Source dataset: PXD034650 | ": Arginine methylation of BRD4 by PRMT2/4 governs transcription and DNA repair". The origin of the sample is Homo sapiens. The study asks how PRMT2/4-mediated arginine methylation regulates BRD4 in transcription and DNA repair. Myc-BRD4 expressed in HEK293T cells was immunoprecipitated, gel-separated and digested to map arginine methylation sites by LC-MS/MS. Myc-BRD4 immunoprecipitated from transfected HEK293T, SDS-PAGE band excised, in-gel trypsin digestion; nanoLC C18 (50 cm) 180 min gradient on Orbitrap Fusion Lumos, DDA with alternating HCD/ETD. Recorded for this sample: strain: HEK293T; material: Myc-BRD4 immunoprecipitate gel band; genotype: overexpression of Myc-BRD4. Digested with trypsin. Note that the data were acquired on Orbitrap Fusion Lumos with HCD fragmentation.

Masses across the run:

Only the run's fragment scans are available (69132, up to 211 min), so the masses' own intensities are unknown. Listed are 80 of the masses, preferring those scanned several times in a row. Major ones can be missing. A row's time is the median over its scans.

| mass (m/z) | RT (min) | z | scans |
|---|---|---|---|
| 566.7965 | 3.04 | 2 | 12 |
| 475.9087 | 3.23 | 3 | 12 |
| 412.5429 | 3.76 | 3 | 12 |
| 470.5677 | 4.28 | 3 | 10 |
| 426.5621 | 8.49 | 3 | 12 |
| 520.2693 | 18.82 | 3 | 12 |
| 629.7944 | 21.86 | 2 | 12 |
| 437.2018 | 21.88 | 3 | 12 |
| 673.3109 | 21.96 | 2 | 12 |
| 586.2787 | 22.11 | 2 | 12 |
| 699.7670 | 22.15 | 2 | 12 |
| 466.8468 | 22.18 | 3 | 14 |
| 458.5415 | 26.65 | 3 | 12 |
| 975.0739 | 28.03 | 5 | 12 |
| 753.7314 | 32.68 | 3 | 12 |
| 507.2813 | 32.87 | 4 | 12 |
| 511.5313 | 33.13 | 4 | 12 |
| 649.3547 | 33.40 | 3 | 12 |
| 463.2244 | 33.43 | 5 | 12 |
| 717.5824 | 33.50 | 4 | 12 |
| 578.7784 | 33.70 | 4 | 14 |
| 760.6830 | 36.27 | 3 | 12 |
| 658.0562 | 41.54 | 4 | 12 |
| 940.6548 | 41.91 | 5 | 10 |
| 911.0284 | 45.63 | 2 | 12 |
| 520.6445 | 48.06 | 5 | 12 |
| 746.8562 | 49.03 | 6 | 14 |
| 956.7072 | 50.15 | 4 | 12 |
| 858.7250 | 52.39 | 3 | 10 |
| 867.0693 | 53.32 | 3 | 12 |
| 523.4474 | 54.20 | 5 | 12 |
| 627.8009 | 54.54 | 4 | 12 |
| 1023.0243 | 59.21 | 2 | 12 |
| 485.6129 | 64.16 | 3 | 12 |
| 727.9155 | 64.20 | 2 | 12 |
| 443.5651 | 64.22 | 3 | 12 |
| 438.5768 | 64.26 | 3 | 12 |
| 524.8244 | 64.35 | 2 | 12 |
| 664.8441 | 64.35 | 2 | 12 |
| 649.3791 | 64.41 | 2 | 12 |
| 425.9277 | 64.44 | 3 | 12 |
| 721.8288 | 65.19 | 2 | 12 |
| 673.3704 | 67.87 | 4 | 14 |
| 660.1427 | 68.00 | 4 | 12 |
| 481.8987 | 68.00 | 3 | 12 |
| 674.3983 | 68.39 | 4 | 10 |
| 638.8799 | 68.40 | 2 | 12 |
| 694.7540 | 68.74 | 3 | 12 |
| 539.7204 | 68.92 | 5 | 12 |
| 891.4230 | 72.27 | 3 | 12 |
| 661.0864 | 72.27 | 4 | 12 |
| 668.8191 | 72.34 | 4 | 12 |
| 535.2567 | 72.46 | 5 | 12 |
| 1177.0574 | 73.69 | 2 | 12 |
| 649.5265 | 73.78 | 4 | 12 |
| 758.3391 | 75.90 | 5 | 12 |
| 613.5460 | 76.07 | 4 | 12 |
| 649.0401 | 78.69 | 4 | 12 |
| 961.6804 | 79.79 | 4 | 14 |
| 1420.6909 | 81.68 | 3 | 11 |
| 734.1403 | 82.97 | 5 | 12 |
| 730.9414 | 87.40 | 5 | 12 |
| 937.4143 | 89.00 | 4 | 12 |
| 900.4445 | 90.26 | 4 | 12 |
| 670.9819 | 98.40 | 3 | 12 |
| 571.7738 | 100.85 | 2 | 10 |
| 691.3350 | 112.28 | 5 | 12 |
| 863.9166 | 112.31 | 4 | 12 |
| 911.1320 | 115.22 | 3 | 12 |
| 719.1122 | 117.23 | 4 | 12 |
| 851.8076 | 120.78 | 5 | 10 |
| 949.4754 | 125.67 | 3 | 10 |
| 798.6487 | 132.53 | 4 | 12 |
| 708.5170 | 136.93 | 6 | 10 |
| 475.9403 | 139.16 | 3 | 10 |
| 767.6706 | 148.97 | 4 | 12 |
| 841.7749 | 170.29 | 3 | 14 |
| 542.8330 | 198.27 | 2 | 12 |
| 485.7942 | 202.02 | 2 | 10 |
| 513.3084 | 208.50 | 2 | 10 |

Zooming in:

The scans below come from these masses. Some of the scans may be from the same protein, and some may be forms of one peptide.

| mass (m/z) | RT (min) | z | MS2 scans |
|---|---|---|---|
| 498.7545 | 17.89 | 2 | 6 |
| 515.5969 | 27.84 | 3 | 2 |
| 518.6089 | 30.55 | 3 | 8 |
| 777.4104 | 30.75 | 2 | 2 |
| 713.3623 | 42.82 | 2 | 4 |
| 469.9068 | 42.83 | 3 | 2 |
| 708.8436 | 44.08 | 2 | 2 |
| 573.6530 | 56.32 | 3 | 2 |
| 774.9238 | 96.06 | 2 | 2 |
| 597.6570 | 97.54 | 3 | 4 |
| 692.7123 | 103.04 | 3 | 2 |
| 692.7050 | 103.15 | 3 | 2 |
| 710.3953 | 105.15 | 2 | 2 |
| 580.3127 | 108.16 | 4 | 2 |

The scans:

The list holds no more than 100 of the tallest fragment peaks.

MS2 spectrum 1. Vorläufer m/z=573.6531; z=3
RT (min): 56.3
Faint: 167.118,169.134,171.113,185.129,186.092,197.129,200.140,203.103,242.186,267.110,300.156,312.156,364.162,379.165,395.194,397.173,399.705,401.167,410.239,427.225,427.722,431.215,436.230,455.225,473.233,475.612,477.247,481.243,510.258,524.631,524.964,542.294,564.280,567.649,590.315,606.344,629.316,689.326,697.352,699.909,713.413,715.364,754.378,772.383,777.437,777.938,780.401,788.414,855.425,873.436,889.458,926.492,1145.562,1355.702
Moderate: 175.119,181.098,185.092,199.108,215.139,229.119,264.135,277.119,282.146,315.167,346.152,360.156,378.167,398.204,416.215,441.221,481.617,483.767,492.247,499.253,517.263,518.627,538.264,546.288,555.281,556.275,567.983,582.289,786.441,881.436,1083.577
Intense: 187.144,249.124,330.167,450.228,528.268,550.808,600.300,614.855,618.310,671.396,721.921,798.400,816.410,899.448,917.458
Matched peaks: 175.12: y1+ | 249.12: a2+ | 277.12: b2+ | 360.16: b3-H2O+ | 378.17: b3+ | 481.62: y12+++ | 524.63: y13+++ | 524.96: y13+++ iso1 | 542.29: y9-NH3++ | 546.29: y4+ | 550.81: y9++ | 567.65: precursor-H2O+++ | 567.98: precursor-NH3+++ | 606.34: y10-NH3++ | 614.86: y10++ | 671.40: y11++ | 713.41: y12-NH3++ | 721.92: y12++ | 777.44: y13-H2O++ | 777.94: y13-H2O++ iso1 | 786.44: y13++ | 1083.58: y9-NH3+
Interpretation: FETLKPSTLRELER [99%]
From: Bromodomain-containing protein 4 (BRD4, O60885) (or a close relative)

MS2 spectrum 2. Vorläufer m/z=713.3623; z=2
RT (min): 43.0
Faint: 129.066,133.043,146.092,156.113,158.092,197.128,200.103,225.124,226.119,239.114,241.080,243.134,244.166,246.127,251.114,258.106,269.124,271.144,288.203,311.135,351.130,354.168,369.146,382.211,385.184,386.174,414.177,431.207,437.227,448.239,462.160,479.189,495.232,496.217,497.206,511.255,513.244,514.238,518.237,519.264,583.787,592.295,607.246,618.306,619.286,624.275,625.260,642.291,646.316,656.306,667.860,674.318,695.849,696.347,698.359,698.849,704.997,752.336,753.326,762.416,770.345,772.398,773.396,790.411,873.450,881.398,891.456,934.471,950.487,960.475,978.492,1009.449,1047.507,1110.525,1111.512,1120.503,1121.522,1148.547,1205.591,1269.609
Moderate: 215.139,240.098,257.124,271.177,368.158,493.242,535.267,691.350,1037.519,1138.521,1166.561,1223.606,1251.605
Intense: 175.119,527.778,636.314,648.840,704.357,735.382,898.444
Matched peaks: 133.04: Imm-C(cam) | 158.09: y1-NH3+ | 175.12: y1+ | 215.14: a2+ | 225.12: b2-H2O+ | 243.13: b2+ | 271.18: y2-NH3+ | 288.20: y2+ | 354.17: b3-H2O+ | 431.21: y3-NH3+ | 437.23: b7-H2O++ | 448.24: y3+ | 511.26: b4-NH3+ | 518.24: y4-NH3+ | 519.26: y8-NH3++ | 527.78: y8++ | 535.27: y4+ | 583.79: y9-NH3++ | 592.30: y9++ | 618.31: y5-H2O+ | 619.29: y5-NH3+ | 636.31: y5+ | 648.84: y10++ | 674.32: b5-NH3+ | 704.36: precursor-H2O++ | 735.38: y6+ | 762.42: a6+ | 772.40: b6-H2O+ | 790.41: b6+ | 873.45: b7-H2O+ | 891.46: b7+ | 898.44: y7+ | 960.48: b8-H2O+ | 978.49: b8+ | 1037.52: y8-NH3+ | 1110.53: a9+ | 1120.50: b9-H2O+ | 1138.52: b9+ | 1166.56: y9-NH3+ | 1223.61: a10+ | 1251.61: b10+
Interpretation: ELERYVTSC[Carbamidomethyl]LR [99%]
From: Bromodomain-containing protein 4 (BRD4, O60885)

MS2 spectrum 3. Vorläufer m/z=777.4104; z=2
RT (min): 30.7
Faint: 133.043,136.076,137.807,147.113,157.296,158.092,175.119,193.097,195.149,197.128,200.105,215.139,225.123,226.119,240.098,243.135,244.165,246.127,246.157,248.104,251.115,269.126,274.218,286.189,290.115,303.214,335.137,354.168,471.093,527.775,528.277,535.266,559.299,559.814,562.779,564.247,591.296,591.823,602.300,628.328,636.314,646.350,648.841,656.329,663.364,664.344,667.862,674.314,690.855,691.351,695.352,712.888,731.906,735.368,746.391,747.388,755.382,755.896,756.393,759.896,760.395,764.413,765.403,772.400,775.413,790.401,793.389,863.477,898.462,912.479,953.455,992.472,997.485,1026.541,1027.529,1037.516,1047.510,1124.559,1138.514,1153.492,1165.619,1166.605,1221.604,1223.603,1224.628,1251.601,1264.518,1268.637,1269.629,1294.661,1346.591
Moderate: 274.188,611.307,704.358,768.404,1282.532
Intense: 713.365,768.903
Relative to scan 2, the neutral mass is about 128.10 Da heavier. Shared peaks include scan 2's b2+, b6+, b9+ and b10+. Moved by the same mass: that scan's y1+ to 303.21 (y2+ here), y4+ to 663.36 (y5+ here), y5+ to 764.41 (y6+ here), y6+ to 863.48 (y7+ here), y7+ to 1026.54 (y8+ here).
Matched peaks: 133.04: Imm-C(cam) | 136.08: Imm-Y | 147.11: y1+ | 215.14: a2+ | 225.12: b2-H2O+ | 243.14: b2+ | 286.19: y2-NH3+ | 303.21: y2+ | 354.17: b3-H2O+ | 528.28: b4+ | 559.30: y4-NH3+ | 591.82: y9++ | 663.36: y5+ | 674.31: b5-NH3+ | 691.35: b5+ | 695.35: b11-H2O++ | 704.36: b11++ | 712.89: y11++ | 746.39: y6-H2O+ | 747.39: y6-NH3+ | 764.41: y6+ | 768.40: precursor-H2O++ | 768.90: precursor-NH3++ | 772.40: b6-H2O+ | 790.40: b6+ | 863.48: y7+ | 1026.54: y8+ | 1138.51: b9+ | 1165.62: y9-NH3+ | 1223.60: a10+ | 1251.60: b10+ | 1294.66: y10-NH3+
Interpretation: ELERYVTSC[Carbamidomethyl]LRK [99%]
From: Bromodomain-containing protein 4 (BRD4, O60885)

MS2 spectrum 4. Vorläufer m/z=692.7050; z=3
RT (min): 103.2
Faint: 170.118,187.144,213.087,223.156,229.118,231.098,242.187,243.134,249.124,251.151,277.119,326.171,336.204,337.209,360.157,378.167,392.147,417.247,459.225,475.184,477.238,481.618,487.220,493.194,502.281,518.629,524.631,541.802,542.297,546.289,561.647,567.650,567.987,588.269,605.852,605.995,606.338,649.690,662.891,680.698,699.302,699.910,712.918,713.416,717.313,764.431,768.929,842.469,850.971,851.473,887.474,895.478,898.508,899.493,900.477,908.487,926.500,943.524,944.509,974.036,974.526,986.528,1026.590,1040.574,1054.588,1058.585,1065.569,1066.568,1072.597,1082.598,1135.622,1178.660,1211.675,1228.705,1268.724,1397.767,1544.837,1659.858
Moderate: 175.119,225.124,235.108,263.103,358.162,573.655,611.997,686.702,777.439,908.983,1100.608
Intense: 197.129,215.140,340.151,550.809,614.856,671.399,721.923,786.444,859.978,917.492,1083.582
Compared with scan 1, the neutral mass is about 357.16 Da heavier. The peaks in common include scan 1's y1+, y4+, y9++, y10++, y11++, y12++ and y13++.
Matched peaks: 175.12: y1+ | 213.09: ET-H2O internal | 215.14: a2+ | 225.12: b2-H2O+ | 229.12: ID internal | 231.10: ET internal | 235.11: DF-CO internal | 242.19: LK internal | 243.13: b2+ | 249.12: FE-CO internal | 263.10: DF internal | 277.12: FE internal | 340.15: b3-H2O+ | 358.16: b3+ | 360.16: FET-H2O internal | 378.17: FET internal | 392.15: DFE internal | 417.25: y3+ | 487.22: b4-H2O+ | 493.19: DFET internal | 502.28: y8++ | 541.80: y9-H2O++ | 542.30: y9-NH3++ | 546.29: y4+ | 550.81: y9++ | 573.66: y14+++ | 605.85: y10-H2O++ | 606.34: y10-NH3++ | 612.00: y15+++ | 614.86: y10++ | 649.69: y16+++ | 662.89: y11-NH3++ | 671.40: y11++ | 686.70: precursor-H2O+++ | 712.92: y12-H2O++ | 713.42: y12-NH3++ | 717.31: b6-H2O+ | 721.92: y12++ | 777.44: y13-H2O++ | 786.44: y13++ | 850.97: y14-H2O++ | 851.47: y14-NH3++ | 859.98: y14++ | 898.51: y7-H2O+ | 899.49: y7-NH3+ | 908.49: y15-H2O++ | 908.98: y15-NH3++ | 917.49: y15++ | 974.04: y16++ | 986.53: y8-NH3+ | 1082.60: y9-H2O+ | 1083.58: y9-NH3+ | 1100.61: y9+ | 1211.68: y10-NH3+ | 1228.71: y10+ | 1659.86: b14+
Interpretation: EIDFETLKPSTLRELER [99%]
From: Bromodomain-containing protein 4 (BRD4, O60885) (or a close relative)

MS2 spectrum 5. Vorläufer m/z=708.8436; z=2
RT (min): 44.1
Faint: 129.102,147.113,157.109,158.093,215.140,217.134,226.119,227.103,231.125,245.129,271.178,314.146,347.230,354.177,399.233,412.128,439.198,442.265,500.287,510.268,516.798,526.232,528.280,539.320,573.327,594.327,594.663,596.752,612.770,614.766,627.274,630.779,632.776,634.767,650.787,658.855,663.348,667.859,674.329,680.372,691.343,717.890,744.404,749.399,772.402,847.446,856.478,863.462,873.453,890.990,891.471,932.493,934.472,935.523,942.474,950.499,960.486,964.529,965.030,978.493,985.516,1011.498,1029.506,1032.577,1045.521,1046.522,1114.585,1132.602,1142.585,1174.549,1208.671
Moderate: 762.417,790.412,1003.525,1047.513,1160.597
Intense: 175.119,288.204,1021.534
Against scan 2, the neutral mass is about 9.04 Da lighter. Recurring here: that scan's b6+, b7+, b8+, y1+ and y2+. Moved by the same mass: that scan's y3+ to 439.20, y4+ to 526.23, y5+ to 627.27.
Matched peaks: 157.11: y1-H2O+ | 158.09: y1-NH3+ | 175.12: y1+ | 215.14: a2+ | 271.18: y2-NH3+ | 288.20: y2+ | 314.15: y5++ | 439.20: y3+ | 500.29: a4+ | 510.27: b4-H2O+ | 526.23: y4+ | 528.28: b4+ | 627.27: y5+ | 663.35: a5+ | 691.34: b5+ | 762.42: a6+ | 772.40: b6-H2O+ | 790.41: b6+ | 863.46: a7+ | 873.45: b7-H2O+ | 891.47: b7+ | 950.50: a8+ | 960.49: b8-H2O+ | 978.49: b8+ | 1045.52: y8+ | 1046.52: y8+ iso1 | 1174.55: y9+
Interpretation: ELERYVTSC[Trioxidation]LR [90%]
From: Bromodomain-containing protein 4 (BRD4, O60885)

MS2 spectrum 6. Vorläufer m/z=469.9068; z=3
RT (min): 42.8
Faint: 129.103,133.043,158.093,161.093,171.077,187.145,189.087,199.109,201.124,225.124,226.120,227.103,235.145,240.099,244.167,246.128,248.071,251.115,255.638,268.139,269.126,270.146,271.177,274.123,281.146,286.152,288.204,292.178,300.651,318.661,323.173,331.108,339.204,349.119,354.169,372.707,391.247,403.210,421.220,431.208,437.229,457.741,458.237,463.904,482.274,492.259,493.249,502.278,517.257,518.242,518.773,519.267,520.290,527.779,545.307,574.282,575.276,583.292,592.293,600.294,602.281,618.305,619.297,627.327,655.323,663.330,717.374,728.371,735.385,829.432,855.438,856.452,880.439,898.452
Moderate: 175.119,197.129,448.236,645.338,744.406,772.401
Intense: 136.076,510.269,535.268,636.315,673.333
Against scan 2, the neutral mass is about 18.01 Da lighter. Shared peaks include that scan's y1+, y2+, y3+, y4+, y5+, y6+, y7+ and y8++. Shifted by that mass, divided by the ion's charge: that scan's b6+ to 772.40, y9++ to 583.29.
Matched peaks: 133.04: Imm-C(cam) | 136.08: Imm-Y | 158.09: y1-NH3+ | 161.09: TS-CO internal | 171.08: TS-H2O internal | 175.12: y1+ | 189.09: TS internal | 201.12: VT internal | 225.12: b2-H2O+ | 246.13: C[Carbamidomethyl]L-CO internal | 248.07: SC[Carbamidomethyl] internal | 255.64: b4++ | 268.14: y4++ | 271.18: y2-NH3+ | 274.12: C[Carbamidomethyl]L internal | 288.20: y2+ | 318.66: y5++ | 331.11: TSC[Carbamidomethyl]-H2O internal | 349.12: TSC[Carbamidomethyl] internal | 354.17: b3+ | 431.21: y3-NH3+ | 437.23: b7++ | 448.24: y3+ | 463.90: precursor-H2O+++ | 482.27: a4+ | 492.26: b4-H2O+ | 510.27: b4+ | 517.26: y4-H2O+ | 518.24: y4-NH3+ | 518.77: y8-H2O++ | 519.27: y8-NH3++ | 520.29: RYVT internal | 527.78: y8++ | 535.27: y4+ | 583.29: y9++ | 618.31: y5-H2O+ | 636.32: y5+ | 645.34: a5+ | 655.32: b5-H2O+ | 673.33: b5+ | 717.37: y6-H2O+ | 735.39: y6+ | 744.41: a6+ | 772.40: b6+ | 855.44: b7-H2O+ | 880.44: y7-H2O+ | 898.45: y7+
Interpretation: ELE[Dehydrated]RYVTSC[Carbamidomethyl]LR [60%]; else E[Dehydrated]LERYVTSC[Carbamidomethyl]LR [25%]
From: Bromodomain-containing protein 4 (BRD4, O60885)

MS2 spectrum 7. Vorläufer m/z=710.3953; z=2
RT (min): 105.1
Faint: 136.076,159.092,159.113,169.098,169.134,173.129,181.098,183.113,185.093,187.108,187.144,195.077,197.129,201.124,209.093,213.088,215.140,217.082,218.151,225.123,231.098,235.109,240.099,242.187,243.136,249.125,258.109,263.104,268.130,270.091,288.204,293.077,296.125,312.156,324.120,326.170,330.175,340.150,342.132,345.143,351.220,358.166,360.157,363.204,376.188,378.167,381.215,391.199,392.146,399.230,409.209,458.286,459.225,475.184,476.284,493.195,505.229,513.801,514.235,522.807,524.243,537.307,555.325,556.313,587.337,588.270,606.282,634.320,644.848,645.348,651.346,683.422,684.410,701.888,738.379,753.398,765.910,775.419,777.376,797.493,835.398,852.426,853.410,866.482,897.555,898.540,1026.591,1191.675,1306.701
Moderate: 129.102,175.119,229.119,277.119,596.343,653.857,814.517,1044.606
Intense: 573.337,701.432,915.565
Matched peaks: 175.12: y1+ | 185.09: PS internal | 187.14: TL-CO internal | 197.13: TL-H2O internal | 201.12: a2+ | 213.09: ET-H2O internal | 215.14: TL internal | 229.12: b2+ | 231.10: ET internal | 235.11: DF-CO internal | 242.19: LK internal | 249.13: FE-CO internal | 263.10: DF internal | 277.12: FE internal | 288.20: y2+ | 351.22: y6++ | 360.16: FET-H2O internal | 376.19: b3+ | 378.17: FET internal | 392.15: DFE internal | 458.29: y8++ | 476.28: y4+ | 493.20: DFET internal | 505.23: b4+ | 513.80: y9-H2O++ | 522.81: y9++ | 555.33: y5-H2O+ | 556.31: y5-NH3+ | 573.34: y5+ | 587.34: y10-H2O++ | 588.27: b5-H2O+ | 596.34: y10++ | 606.28: b5+ | 644.85: y11-H2O++ | 645.35: y11-NH3++ | 653.86: y11++ | 683.42: y6-H2O+ | 684.41: y6-NH3+ | 701.43: y6+ | 701.89: precursor-NH3++ | 797.49: y7-NH3+ | 814.52: y7+ | 897.56: y8-H2O+ | 898.54: y8-NH3+ | 915.57: y8+ | 1026.59: y9-H2O+ | 1044.61: y9+ | 1191.68: y10+ | 1306.70: y11+
Interpretation: IDFETLKPSTLR [99%]
From: Bromodomain-containing protein 4 (BRD4, O60885) (or a close relative)

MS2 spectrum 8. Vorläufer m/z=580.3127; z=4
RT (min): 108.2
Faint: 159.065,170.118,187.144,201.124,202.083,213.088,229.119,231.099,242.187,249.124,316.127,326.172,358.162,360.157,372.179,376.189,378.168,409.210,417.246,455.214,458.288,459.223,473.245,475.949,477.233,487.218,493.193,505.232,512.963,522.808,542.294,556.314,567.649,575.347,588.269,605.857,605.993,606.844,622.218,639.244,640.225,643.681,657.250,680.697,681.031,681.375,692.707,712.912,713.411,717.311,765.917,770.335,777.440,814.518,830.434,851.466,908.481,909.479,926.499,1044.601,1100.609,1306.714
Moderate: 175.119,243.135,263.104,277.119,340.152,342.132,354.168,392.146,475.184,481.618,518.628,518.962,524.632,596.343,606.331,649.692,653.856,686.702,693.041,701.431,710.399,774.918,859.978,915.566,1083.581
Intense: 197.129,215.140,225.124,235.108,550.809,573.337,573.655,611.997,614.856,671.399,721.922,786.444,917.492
Relative to scan 4, this peptide measures about 242.13 Da heavier. The peaks in common include that scan's y11++, y12++, y13++, y14++, y14+++, y15++, y15+++ and y16+++.
Matched peaks: 175.12: y1+ | 201.12: ID-CO internal | 213.09: ET-H2O internal | 215.14: a2+ | 225.12: b2-H2O+ | 229.12: ID internal | 231.10: ET internal | 235.11: DF-CO internal | 242.19: LK internal | 243.14: b2+ | 249.12: FE-CO internal | 263.10: DF internal | 277.12: FE internal | 340.15: EID-H2O internal | 354.17: b3-H2O+ | 358.16: EID internal | 360.16: FET-H2O internal | 372.18: b3+ | 376.19: IDF internal | 378.17: FET internal | 392.15: DFE internal | 417.25: y3+ | 481.62: y12+++ | 493.19: DFET internal | 505.23: EIDF internal | 524.63: y13+++ | 542.29: y9-NH3++ | 550.81: y9++ | 573.66: y14+++ | 612.00: y15+++ | 614.86: y10++ | 649.69: y16+++ | 671.40: y11++ | 692.71: y17+++ | 693.04: y17+++ iso1 | 712.91: y12-H2O++ | 713.41: y12-NH3++ | 721.92: y12++ | 777.44: y13-H2O++ | 786.44: y13++ | 851.47: y14-NH3++ | 859.98: y14++ | 908.48: y15-H2O++ | 917.49: y15++ | 1083.58: y9-NH3+ | 1100.61: y9+
Interpretation: EIEIDFETLKPSTLRELER [99%]
From: Bromodomain-containing protein 4 (BRD4, O60885) (or a close relative)

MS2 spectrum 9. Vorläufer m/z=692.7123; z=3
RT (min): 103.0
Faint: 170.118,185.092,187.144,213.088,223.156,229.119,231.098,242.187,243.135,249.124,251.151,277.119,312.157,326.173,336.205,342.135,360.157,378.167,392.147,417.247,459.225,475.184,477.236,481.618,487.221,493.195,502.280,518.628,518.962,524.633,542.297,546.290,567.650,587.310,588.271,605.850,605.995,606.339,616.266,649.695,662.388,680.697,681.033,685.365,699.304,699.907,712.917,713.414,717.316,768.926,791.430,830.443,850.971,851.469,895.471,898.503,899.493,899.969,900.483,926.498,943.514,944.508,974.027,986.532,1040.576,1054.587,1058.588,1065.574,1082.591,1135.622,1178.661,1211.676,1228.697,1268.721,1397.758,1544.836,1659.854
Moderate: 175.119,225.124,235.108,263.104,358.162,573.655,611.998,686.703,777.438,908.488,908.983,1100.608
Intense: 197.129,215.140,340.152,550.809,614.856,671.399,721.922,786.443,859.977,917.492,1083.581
Same precursor as scan 4 and at about the same time. The peaks in common include that scan's y12++, y13++, y14++, y14+++, y15++, y15+++, y16++ and y16+++.
Matched peaks: 175.12: y1+ | 185.09: PS internal | 213.09: ET-H2O internal | 215.14: a2+ | 225.12: b2-H2O+ | 229.12: ID internal | 231.10: ET internal | 235.11: DF-CO internal | 242.19: LK internal | 243.14: b2+ | 249.12: FE-CO internal | 263.10: DF internal | 277.12: FE internal | 340.15: b3-H2O+ | 358.16: b3+ | 360.16: FET-H2O internal | 378.17: FET internal | 392.15: DFE internal | 417.25: y3+ | 487.22: b4-H2O+ | 493.20: DFET internal | 502.28: y8++ | 542.30: y9-NH3++ | 546.29: y4+ | 550.81: y9++ | 573.66: y14+++ | 605.85: y10-H2O++ | 606.34: y10-NH3++ | 612.00: y15+++ | 614.86: y10++ | 616.27: b5-H2O+ | 649.70: y16+++ | 662.39: y11-H2O++ | 671.40: y11++ | 685.37: y5-NH3+ | 686.70: precursor-H2O+++ | 712.92: y12-H2O++ | 713.41: y12-NH3++ | 717.32: b6-H2O+ | 721.92: y12++ | 777.44: y13-H2O++ | 786.44: y13++ | 830.44: b14++ | 850.97: y14-H2O++ | 851.47: y14-NH3++ | 859.98: y14++ | 899.49: y7-NH3+ | 908.49: y15-H2O++ | 908.98: y15-NH3++ | 917.49: y15++ | 974.03: y16++ | 986.53: y8-NH3+ | 1082.59: y9-H2O+ | 1083.58: y9-NH3+ | 1100.61: y9+ | 1211.68: y10-NH3+ | 1228.70: y10+ | 1659.85: b14+
Interpretation: EIDFETLKPSTLRELER [90%]
From: Bromodomain-containing protein 4 (BRD4, O60885) (or a close relative)

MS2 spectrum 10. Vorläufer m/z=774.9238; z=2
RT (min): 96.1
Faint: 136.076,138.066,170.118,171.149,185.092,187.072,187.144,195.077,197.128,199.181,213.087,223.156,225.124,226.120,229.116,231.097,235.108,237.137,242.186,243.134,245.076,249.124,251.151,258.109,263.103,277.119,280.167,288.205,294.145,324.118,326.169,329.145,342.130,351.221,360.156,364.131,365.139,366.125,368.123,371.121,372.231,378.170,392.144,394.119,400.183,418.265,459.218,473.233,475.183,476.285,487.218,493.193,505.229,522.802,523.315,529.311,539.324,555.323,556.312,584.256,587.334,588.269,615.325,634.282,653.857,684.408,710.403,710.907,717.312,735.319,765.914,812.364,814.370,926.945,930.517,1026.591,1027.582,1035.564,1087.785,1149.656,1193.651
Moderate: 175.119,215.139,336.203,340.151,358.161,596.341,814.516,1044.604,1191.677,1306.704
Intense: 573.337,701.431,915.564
Against scan 7, the neutral mass is about 129.06 Da heavier. Recurring here: that scan's y7+, y8+, y9+, y9++, y10+, y10++, y11+ and y11++.
Matched peaks: 175.12: y1+ | 185.09: PS internal | 213.09: ET-H2O internal | 215.14: a2+ | 225.12: b2-H2O+ | 231.10: ET internal | 235.11: DF-CO internal | 242.19: LK internal | 243.13: b2+ | 249.12: FE-CO internal | 263.10: DF internal | 277.12: FE internal | 288.21: y2+ | 340.15: b3-H2O+ | 351.22: y6++ | 358.16: b3+ | 392.14: DFE internal | 476.29: y4+ | 487.22: b4-H2O+ | 493.19: DFET internal | 505.23: b4+ | 522.80: y9++ | 555.32: y5-H2O+ | 556.31: y5-NH3+ | 573.34: y5+ | 587.33: y10-H2O++ | 596.34: y10++ | 653.86: y11++ | 684.41: y6-NH3+ | 701.43: y6+ | 710.40: y12++ | 710.91: y12++ iso1 | 717.31: b6-H2O+ | 735.32: b6+ | 765.91: precursor-H2O++ | 814.52: y7+ | 915.56: y8+ | 1026.59: y9-H2O+ | 1027.58: y9-NH3+ | 1044.60: y9+ | 1191.68: y10+ | 1306.70: y11+
Interpretation: EIDFETLKPSTLR [90%]
From: Bromodomain-containing protein 4 (BRD4, O60885) (or a close relative)

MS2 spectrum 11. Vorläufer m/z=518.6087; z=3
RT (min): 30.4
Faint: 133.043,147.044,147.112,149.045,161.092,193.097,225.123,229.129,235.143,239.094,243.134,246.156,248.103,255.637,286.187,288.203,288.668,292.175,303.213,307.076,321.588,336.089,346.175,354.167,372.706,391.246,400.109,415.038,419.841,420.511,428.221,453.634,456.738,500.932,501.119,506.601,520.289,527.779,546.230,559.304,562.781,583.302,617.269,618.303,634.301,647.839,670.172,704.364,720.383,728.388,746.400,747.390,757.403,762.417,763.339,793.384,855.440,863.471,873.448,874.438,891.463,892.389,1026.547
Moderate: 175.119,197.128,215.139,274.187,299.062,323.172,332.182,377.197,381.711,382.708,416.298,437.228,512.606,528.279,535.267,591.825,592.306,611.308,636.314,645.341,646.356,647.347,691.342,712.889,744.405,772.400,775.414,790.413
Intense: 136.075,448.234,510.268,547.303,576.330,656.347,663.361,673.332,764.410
Same neutral mass as scan 3, at another charge and at about the same time. The peaks in common include that scan's y1+, y2+, y5+, y6+, y7+, y8+, y9++ and y11++.
Matched peaks: 133.04: Imm-C(cam) | 136.08: Imm-Y | 147.11: y1+ | 215.14: a2+ | 225.12: b2-H2O+ | 243.13: b2+ | 255.64: b4-H2O++ | 286.19: y2-NH3+ | 288.67: y4++ | 303.21: y2+ | 332.18: y5++ | 346.18: b5++ | 354.17: b3-H2O+ | 382.71: y6++ | 416.30: y3+ | 437.23: b7-H2O++ | 510.27: b4-H2O+ | 512.61: precursor-H2O+++ | 520.29: RYVT internal | 528.28: b4+ | 559.30: y4-NH3+ | 576.33: y4+ | 591.83: y9++ | 647.35: y10-H2O++ | 647.84: y10-NH3++ | 656.35: y10++ | 663.36: y5+ | 673.33: b5-H2O+ | 691.34: b5+ | 704.36: b11++ | 712.89: y11++ | 746.40: y6-H2O+ | 747.39: y6-NH3+ | 762.42: a6+ | 764.41: y6+ | 772.40: b6-H2O+ | 790.41: b6+ | 863.47: y7+ | 873.45: b7-H2O+ | 874.44: b7-NH3+ | 891.46: b7+ | 1026.55: y8+
Interpretation: ELERYVTSC[Carbamidomethyl]LRK [99%]
From: Bromodomain-containing protein 4 (BRD4, O60885)

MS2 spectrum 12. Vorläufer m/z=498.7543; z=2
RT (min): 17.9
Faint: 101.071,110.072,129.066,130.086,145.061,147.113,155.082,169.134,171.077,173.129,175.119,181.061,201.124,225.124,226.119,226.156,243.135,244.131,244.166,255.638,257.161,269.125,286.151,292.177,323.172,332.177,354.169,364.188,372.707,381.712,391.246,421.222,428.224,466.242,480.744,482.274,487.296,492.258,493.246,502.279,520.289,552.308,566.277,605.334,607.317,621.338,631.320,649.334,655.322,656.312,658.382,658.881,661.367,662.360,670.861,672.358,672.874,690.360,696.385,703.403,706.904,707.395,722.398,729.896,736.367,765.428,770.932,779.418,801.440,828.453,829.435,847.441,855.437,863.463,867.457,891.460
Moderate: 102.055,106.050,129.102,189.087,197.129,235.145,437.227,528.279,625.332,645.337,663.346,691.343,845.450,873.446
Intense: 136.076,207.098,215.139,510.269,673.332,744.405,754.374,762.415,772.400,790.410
Compared with scan 2, this peptide measures about 429.22 Da lighter. The peaks in common include scan 2's b2+, b6+ and b7+. Shifted by that mass: that scan's y4+ to 106.05 (y1+ here), y5+ to 207.10 (y2+ here).
Matched peaks: 102.06: a1+ | 106.05: y1+ | 136.08: Imm-Y | 173.13: VT-CO internal | 189.09: y2-H2O+ | 201.12: VT internal | 207.10: y2+ | 215.14: a2+ | 225.12: b2-H2O+ | 243.14: b2+ | 255.64: b4-H2O++ | 286.15: ER internal | 354.17: b3-H2O+ | 364.19: YVT internal | 437.23: b7-H2O++ | 510.27: b4-H2O+ | 520.29: RYVT internal | 528.28: b4+ | 607.32: y5-H2O+ | 625.33: y5+ | 663.35: a5+ | 673.33: b5-H2O+ | 691.34: b5+ | 736.37: y6-H2O+ | 754.37: y6+ | 762.42: a6+ | 772.40: b6-H2O+ | 790.41: b6+ | 863.46: a7+ | 867.46: y7+ | 873.45: b7-H2O+ | 891.46: b7+
Interpretation: ELERYVTS [99%]
From: Bromodomain-containing protein 4 (BRD4, O60885)

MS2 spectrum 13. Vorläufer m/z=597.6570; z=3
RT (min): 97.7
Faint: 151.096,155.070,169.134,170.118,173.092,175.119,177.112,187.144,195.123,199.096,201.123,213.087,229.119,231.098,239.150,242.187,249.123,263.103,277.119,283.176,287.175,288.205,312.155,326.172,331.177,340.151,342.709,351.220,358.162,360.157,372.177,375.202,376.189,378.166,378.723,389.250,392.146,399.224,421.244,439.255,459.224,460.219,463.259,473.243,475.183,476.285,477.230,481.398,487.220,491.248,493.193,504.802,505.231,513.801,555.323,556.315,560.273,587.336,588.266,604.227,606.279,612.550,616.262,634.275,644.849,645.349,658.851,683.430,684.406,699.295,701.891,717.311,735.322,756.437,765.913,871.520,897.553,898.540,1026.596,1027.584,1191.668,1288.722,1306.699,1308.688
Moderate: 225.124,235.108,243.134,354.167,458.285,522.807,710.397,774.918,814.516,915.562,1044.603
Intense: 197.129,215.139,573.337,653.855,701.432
Relative to scan 10, the neutral mass is about 242.12 Da heavier. Shared peaks include scan 10's y7+, y8+, y9+, y9++, y10+, y11+, y11++ and y12++.
Matched peaks: 175.12: y1+ | 201.12: ID-CO internal | 213.09: ET-H2O internal | 215.14: a2+ | 225.12: b2-H2O+ | 229.12: ID internal | 231.10: ET internal | 235.11: DF-CO internal | 242.19: LK internal | 243.13: b2+ | 249.12: FE-CO internal | 263.10: DF internal | 277.12: FE internal | 287.18: y5++ | 288.21: y2+ | 340.15: EID-H2O internal | 342.71: y6-NH3++ | 351.22: y6++ | 354.17: b3-H2O+ | 358.16: EID internal | 360.16: FET-H2O internal | 372.18: b3+ | 376.19: IDF internal | 378.17: FET internal | 389.25: y3+ | 392.15: DFE internal | 399.22: PSTL internal | 458.29: y8++ | 476.29: y4+ | 491.25: FETL internal | 493.19: DFET internal | 505.23: EIDF internal | 513.80: y9-H2O++ | 522.81: y9++ | 555.32: y5-H2O+ | 556.32: y5-NH3+ | 573.34: y5+ | 587.34: y10-H2O++ | 644.85: y11-H2O++ | 645.35: y11-H2O++ iso1 | 653.86: y11++ | 684.41: y6-NH3+ | 701.43: y6+ | 710.40: y12++ | 765.91: y13-H2O++ | 774.92: y13++ | 814.52: y7+ | 897.55: y8-H2O+ | 898.54: y8-NH3+ | 915.56: y8+ | 1026.60: y9-H2O+ | 1027.58: y9-NH3+ | 1044.60: y9+ | 1191.67: y10+ | 1306.70: y11+
Interpretation: EIEIDFETLKPSTLR [99%]
From: Bromodomain-containing protein 4 (BRD4, O60885) (or a close relative)

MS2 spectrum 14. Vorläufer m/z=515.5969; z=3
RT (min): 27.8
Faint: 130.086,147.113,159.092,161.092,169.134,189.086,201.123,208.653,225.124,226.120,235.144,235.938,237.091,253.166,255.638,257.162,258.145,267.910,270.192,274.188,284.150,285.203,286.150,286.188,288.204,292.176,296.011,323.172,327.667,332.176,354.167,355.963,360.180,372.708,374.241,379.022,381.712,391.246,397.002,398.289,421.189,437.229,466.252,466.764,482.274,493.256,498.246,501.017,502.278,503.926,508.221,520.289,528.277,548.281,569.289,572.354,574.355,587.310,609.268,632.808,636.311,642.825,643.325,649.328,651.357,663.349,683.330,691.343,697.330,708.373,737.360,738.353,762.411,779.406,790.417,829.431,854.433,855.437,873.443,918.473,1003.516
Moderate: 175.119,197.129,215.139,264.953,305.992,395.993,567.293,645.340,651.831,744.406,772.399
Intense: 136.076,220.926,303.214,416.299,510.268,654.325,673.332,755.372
Against scan 11, this peptide measures about 9.04 Da lighter. Shared peaks include scan 11's b4+, b5+, b6+, y1+, y2+ and y3+. Shifted by that mass, divided by the ion's charge: that scan's y4+ to 567.29, y4++ to 284.15, y5+ to 654.33, y5++ to 327.67, y6+ to 755.37.
Matched peaks: 130.09: y1-NH3+ | 136.08: Imm-Y | 147.11: y1+ | 161.09: TS-CO internal | 189.09: TS internal | 201.12: VT internal | 208.65: y3++ | 215.14: a2+ | 225.12: b2-H2O+ | 255.64: b4-H2O++ | 270.19: LR internal | 284.15: y4++ | 285.20: y2-H2O+ | 286.15: ER internal | 286.19: y2-NH3+ | 303.21: y2+ | 327.67: y5++ | 354.17: b3-H2O+ | 398.29: y3-H2O+ | 416.30: y3+ | 421.19: C[Trioxidation]LR internal | 437.23: b7-H2O++ | 508.22: SC[Trioxidation]LR internal | 510.27: b4-H2O+ | 520.29: RYVT internal | 528.28: b4+ | 548.28: ERYV internal | 567.29: y4+ | 587.31: y9++ | 636.31: y5-H2O+ | 642.83: y10-H2O++ | 643.33: y10-H2O++ iso1 | 651.83: y10++ | 654.33: y5+ | 663.35: a5+ | 673.33: b5-H2O+ | 691.34: b5+ | 708.37: y11++ | 737.36: y6-H2O+ | 738.35: y6-NH3+ | 755.37: y6+ | 762.41: a6+ | 772.40: b6-H2O+ | 790.42: b6+ | 854.43: y7+ | 873.44: b7-H2O+
Interpretation: ELERYVTSC[Trioxidation]LRK [90%]
From: Bromodomain-containing protein 4 (BRD4, O60885)

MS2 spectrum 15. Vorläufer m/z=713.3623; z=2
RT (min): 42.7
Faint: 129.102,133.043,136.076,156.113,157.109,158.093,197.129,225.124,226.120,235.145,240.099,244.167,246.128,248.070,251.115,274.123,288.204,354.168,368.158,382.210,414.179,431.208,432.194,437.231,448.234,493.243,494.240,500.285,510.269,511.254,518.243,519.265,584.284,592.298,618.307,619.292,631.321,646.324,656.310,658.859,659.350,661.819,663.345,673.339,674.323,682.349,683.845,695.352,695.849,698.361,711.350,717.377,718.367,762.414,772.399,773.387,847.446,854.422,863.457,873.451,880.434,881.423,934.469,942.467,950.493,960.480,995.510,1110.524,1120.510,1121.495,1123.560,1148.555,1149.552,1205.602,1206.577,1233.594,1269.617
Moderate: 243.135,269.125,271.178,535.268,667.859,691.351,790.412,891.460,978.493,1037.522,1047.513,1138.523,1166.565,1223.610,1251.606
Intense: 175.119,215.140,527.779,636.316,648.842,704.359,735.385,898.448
Same precursor as scan 2 and at about the same time. The peaks in common include that scan's y3+, y4+, y5+, y6+, y7+, y8++, y9++ and y10++.
Matched peaks: 133.04: Imm-C(cam) | 136.08: Imm-Y | 157.11: y1-H2O+ | 158.09: y1-NH3+ | 175.12: y1+ | 215.14: a2+ | 225.12: b2-H2O+ | 243.14: b2+ | 246.13: C[Carbamidomethyl]L-CO internal | 248.07: SC[Carbamidomethyl] internal | 271.18: y2-NH3+ | 274.12: C[Carbamidomethyl]L internal | 288.20: y2+ | 354.17: b3-H2O+ | 431.21: y3-NH3+ | 437.23: b7-H2O++ | 448.23: y3+ | 510.27: b4-H2O+ | 511.25: b4-NH3+ | 518.24: y4-NH3+ | 519.27: y8-NH3++ | 527.78: y8++ | 535.27: y4+ | 592.30: y9++ | 618.31: y5-H2O+ | 619.29: y5-NH3+ | 636.32: y5+ | 648.84: y10++ | 673.34: b5-H2O+ | 674.32: b5-NH3+ | 704.36: precursor-H2O++ | 717.38: y6-H2O+ | 735.39: y6+ | 762.41: a6+ | 772.40: b6-H2O+ | 773.39: b6-NH3+ | 790.41: b6+ | 873.45: b7-H2O+ | 880.43: y7-H2O+ | 881.42: y7-NH3+ | 891.46: b7+ | 898.45: y7+ | 950.49: a8+ | 960.48: b8-H2O+ | 978.49: b8+ | 1037.52: y8-NH3+ | 1110.52: a9+ | 1120.51: b9-H2O+ | 1121.50: b9-NH3+ | 1138.52: b9+ | 1166.57: y9-NH3+ | 1223.61: a10+ | 1233.59: b10-H2O+ | 1251.61: b10+
Interpretation: ELERYVTSC[Carbamidomethyl]LR [99%]
From: Bromodomain-containing protein 4 (BRD4, O60885)

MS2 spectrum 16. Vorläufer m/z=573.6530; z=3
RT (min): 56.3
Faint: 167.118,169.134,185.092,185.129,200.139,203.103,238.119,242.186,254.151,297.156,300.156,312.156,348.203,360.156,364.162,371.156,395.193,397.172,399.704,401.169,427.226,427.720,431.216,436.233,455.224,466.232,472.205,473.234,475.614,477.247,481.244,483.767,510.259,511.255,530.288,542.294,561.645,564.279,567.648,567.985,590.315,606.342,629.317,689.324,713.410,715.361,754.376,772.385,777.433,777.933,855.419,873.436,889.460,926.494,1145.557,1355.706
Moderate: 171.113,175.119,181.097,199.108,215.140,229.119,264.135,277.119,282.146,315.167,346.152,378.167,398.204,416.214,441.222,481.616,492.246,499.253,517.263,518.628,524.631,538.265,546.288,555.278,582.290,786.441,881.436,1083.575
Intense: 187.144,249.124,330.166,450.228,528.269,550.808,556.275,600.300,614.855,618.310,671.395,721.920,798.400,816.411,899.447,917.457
The same precursor as scan 1 and at about the same time. Recurring here: that scan's y4+, y9++, y10++, y11++, y12++, y12+++, y13++ and y13+++.
Matched peaks: 175.12: y1+ | 249.12: a2+ | 277.12: b2+ | 360.16: b3-H2O+ | 378.17: b3+ | 481.62: y12+++ | 524.63: y13+++ | 542.29: y9-NH3++ | 546.29: y4+ | 550.81: y9++ | 567.65: precursor-H2O+++ | 567.99: precursor-H2O+++ iso1 | 606.34: y10-NH3++ | 614.86: y10++ | 671.40: y11++ | 713.41: y12-NH3++ | 721.92: y12++ | 777.43: y13-H2O++ | 777.93: y13-NH3++ | 786.44: y13++ | 1083.58: y9-NH3+
Interpretation: FETLKPSTLRELER [99%]
From: Bromodomain-containing protein 4 (BRD4, O60885) (or a close relative)

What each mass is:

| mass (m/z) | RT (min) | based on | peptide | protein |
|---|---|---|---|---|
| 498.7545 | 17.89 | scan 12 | ELERYVTS | BRD4 |
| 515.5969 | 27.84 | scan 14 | ELERYVTSC[Trioxidation]LRK | BRD4 |
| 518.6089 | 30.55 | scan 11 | ELERYVTSC[Carbamidomethyl]LRK | BRD4 |
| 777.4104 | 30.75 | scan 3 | ELERYVTSC[Carbamidomethyl]LRK | BRD4 |
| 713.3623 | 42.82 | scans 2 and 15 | ELERYVTSC[Carbamidomethyl]LR | BRD4 |
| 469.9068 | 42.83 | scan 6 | ELE[Dehydrated]RYVTSC[Carbamidomethyl]LR (site uncertain) | BRD4 |
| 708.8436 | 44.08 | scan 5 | ELERYVTSC[Trioxidation]LR | BRD4 |
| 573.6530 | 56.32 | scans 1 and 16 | FETLKPSTLRELER | BRD4 (or a close relative) |
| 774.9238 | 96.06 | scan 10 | EIDFETLKPSTLR | BRD4 (or a close relative) |
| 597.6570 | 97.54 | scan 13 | EIEIDFETLKPSTLR | BRD4 (or a close relative) |
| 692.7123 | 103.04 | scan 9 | EIDFETLKPSTLRELER | BRD4 (or a close relative) |
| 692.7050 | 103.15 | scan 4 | EIDFETLKPSTLRELER | BRD4 (or a close relative) |
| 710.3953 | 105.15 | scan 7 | IDFETLKPSTLR | BRD4 (or a close relative) |
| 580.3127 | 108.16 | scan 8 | EIEIDFETLKPSTLRELER | BRD4 (or a close relative) |

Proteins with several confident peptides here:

- Scans 1, 2, 3, 4, 5, 6, 7, 8, 9, 10, 11, 12, 13, 14, 15 and 16: 9 peptides of Bromodomain-containing protein 4 (BRD4, O60885). These scans cover residues 651-677 of its 1362 residues. 6 of the peptides could also come from a close relative.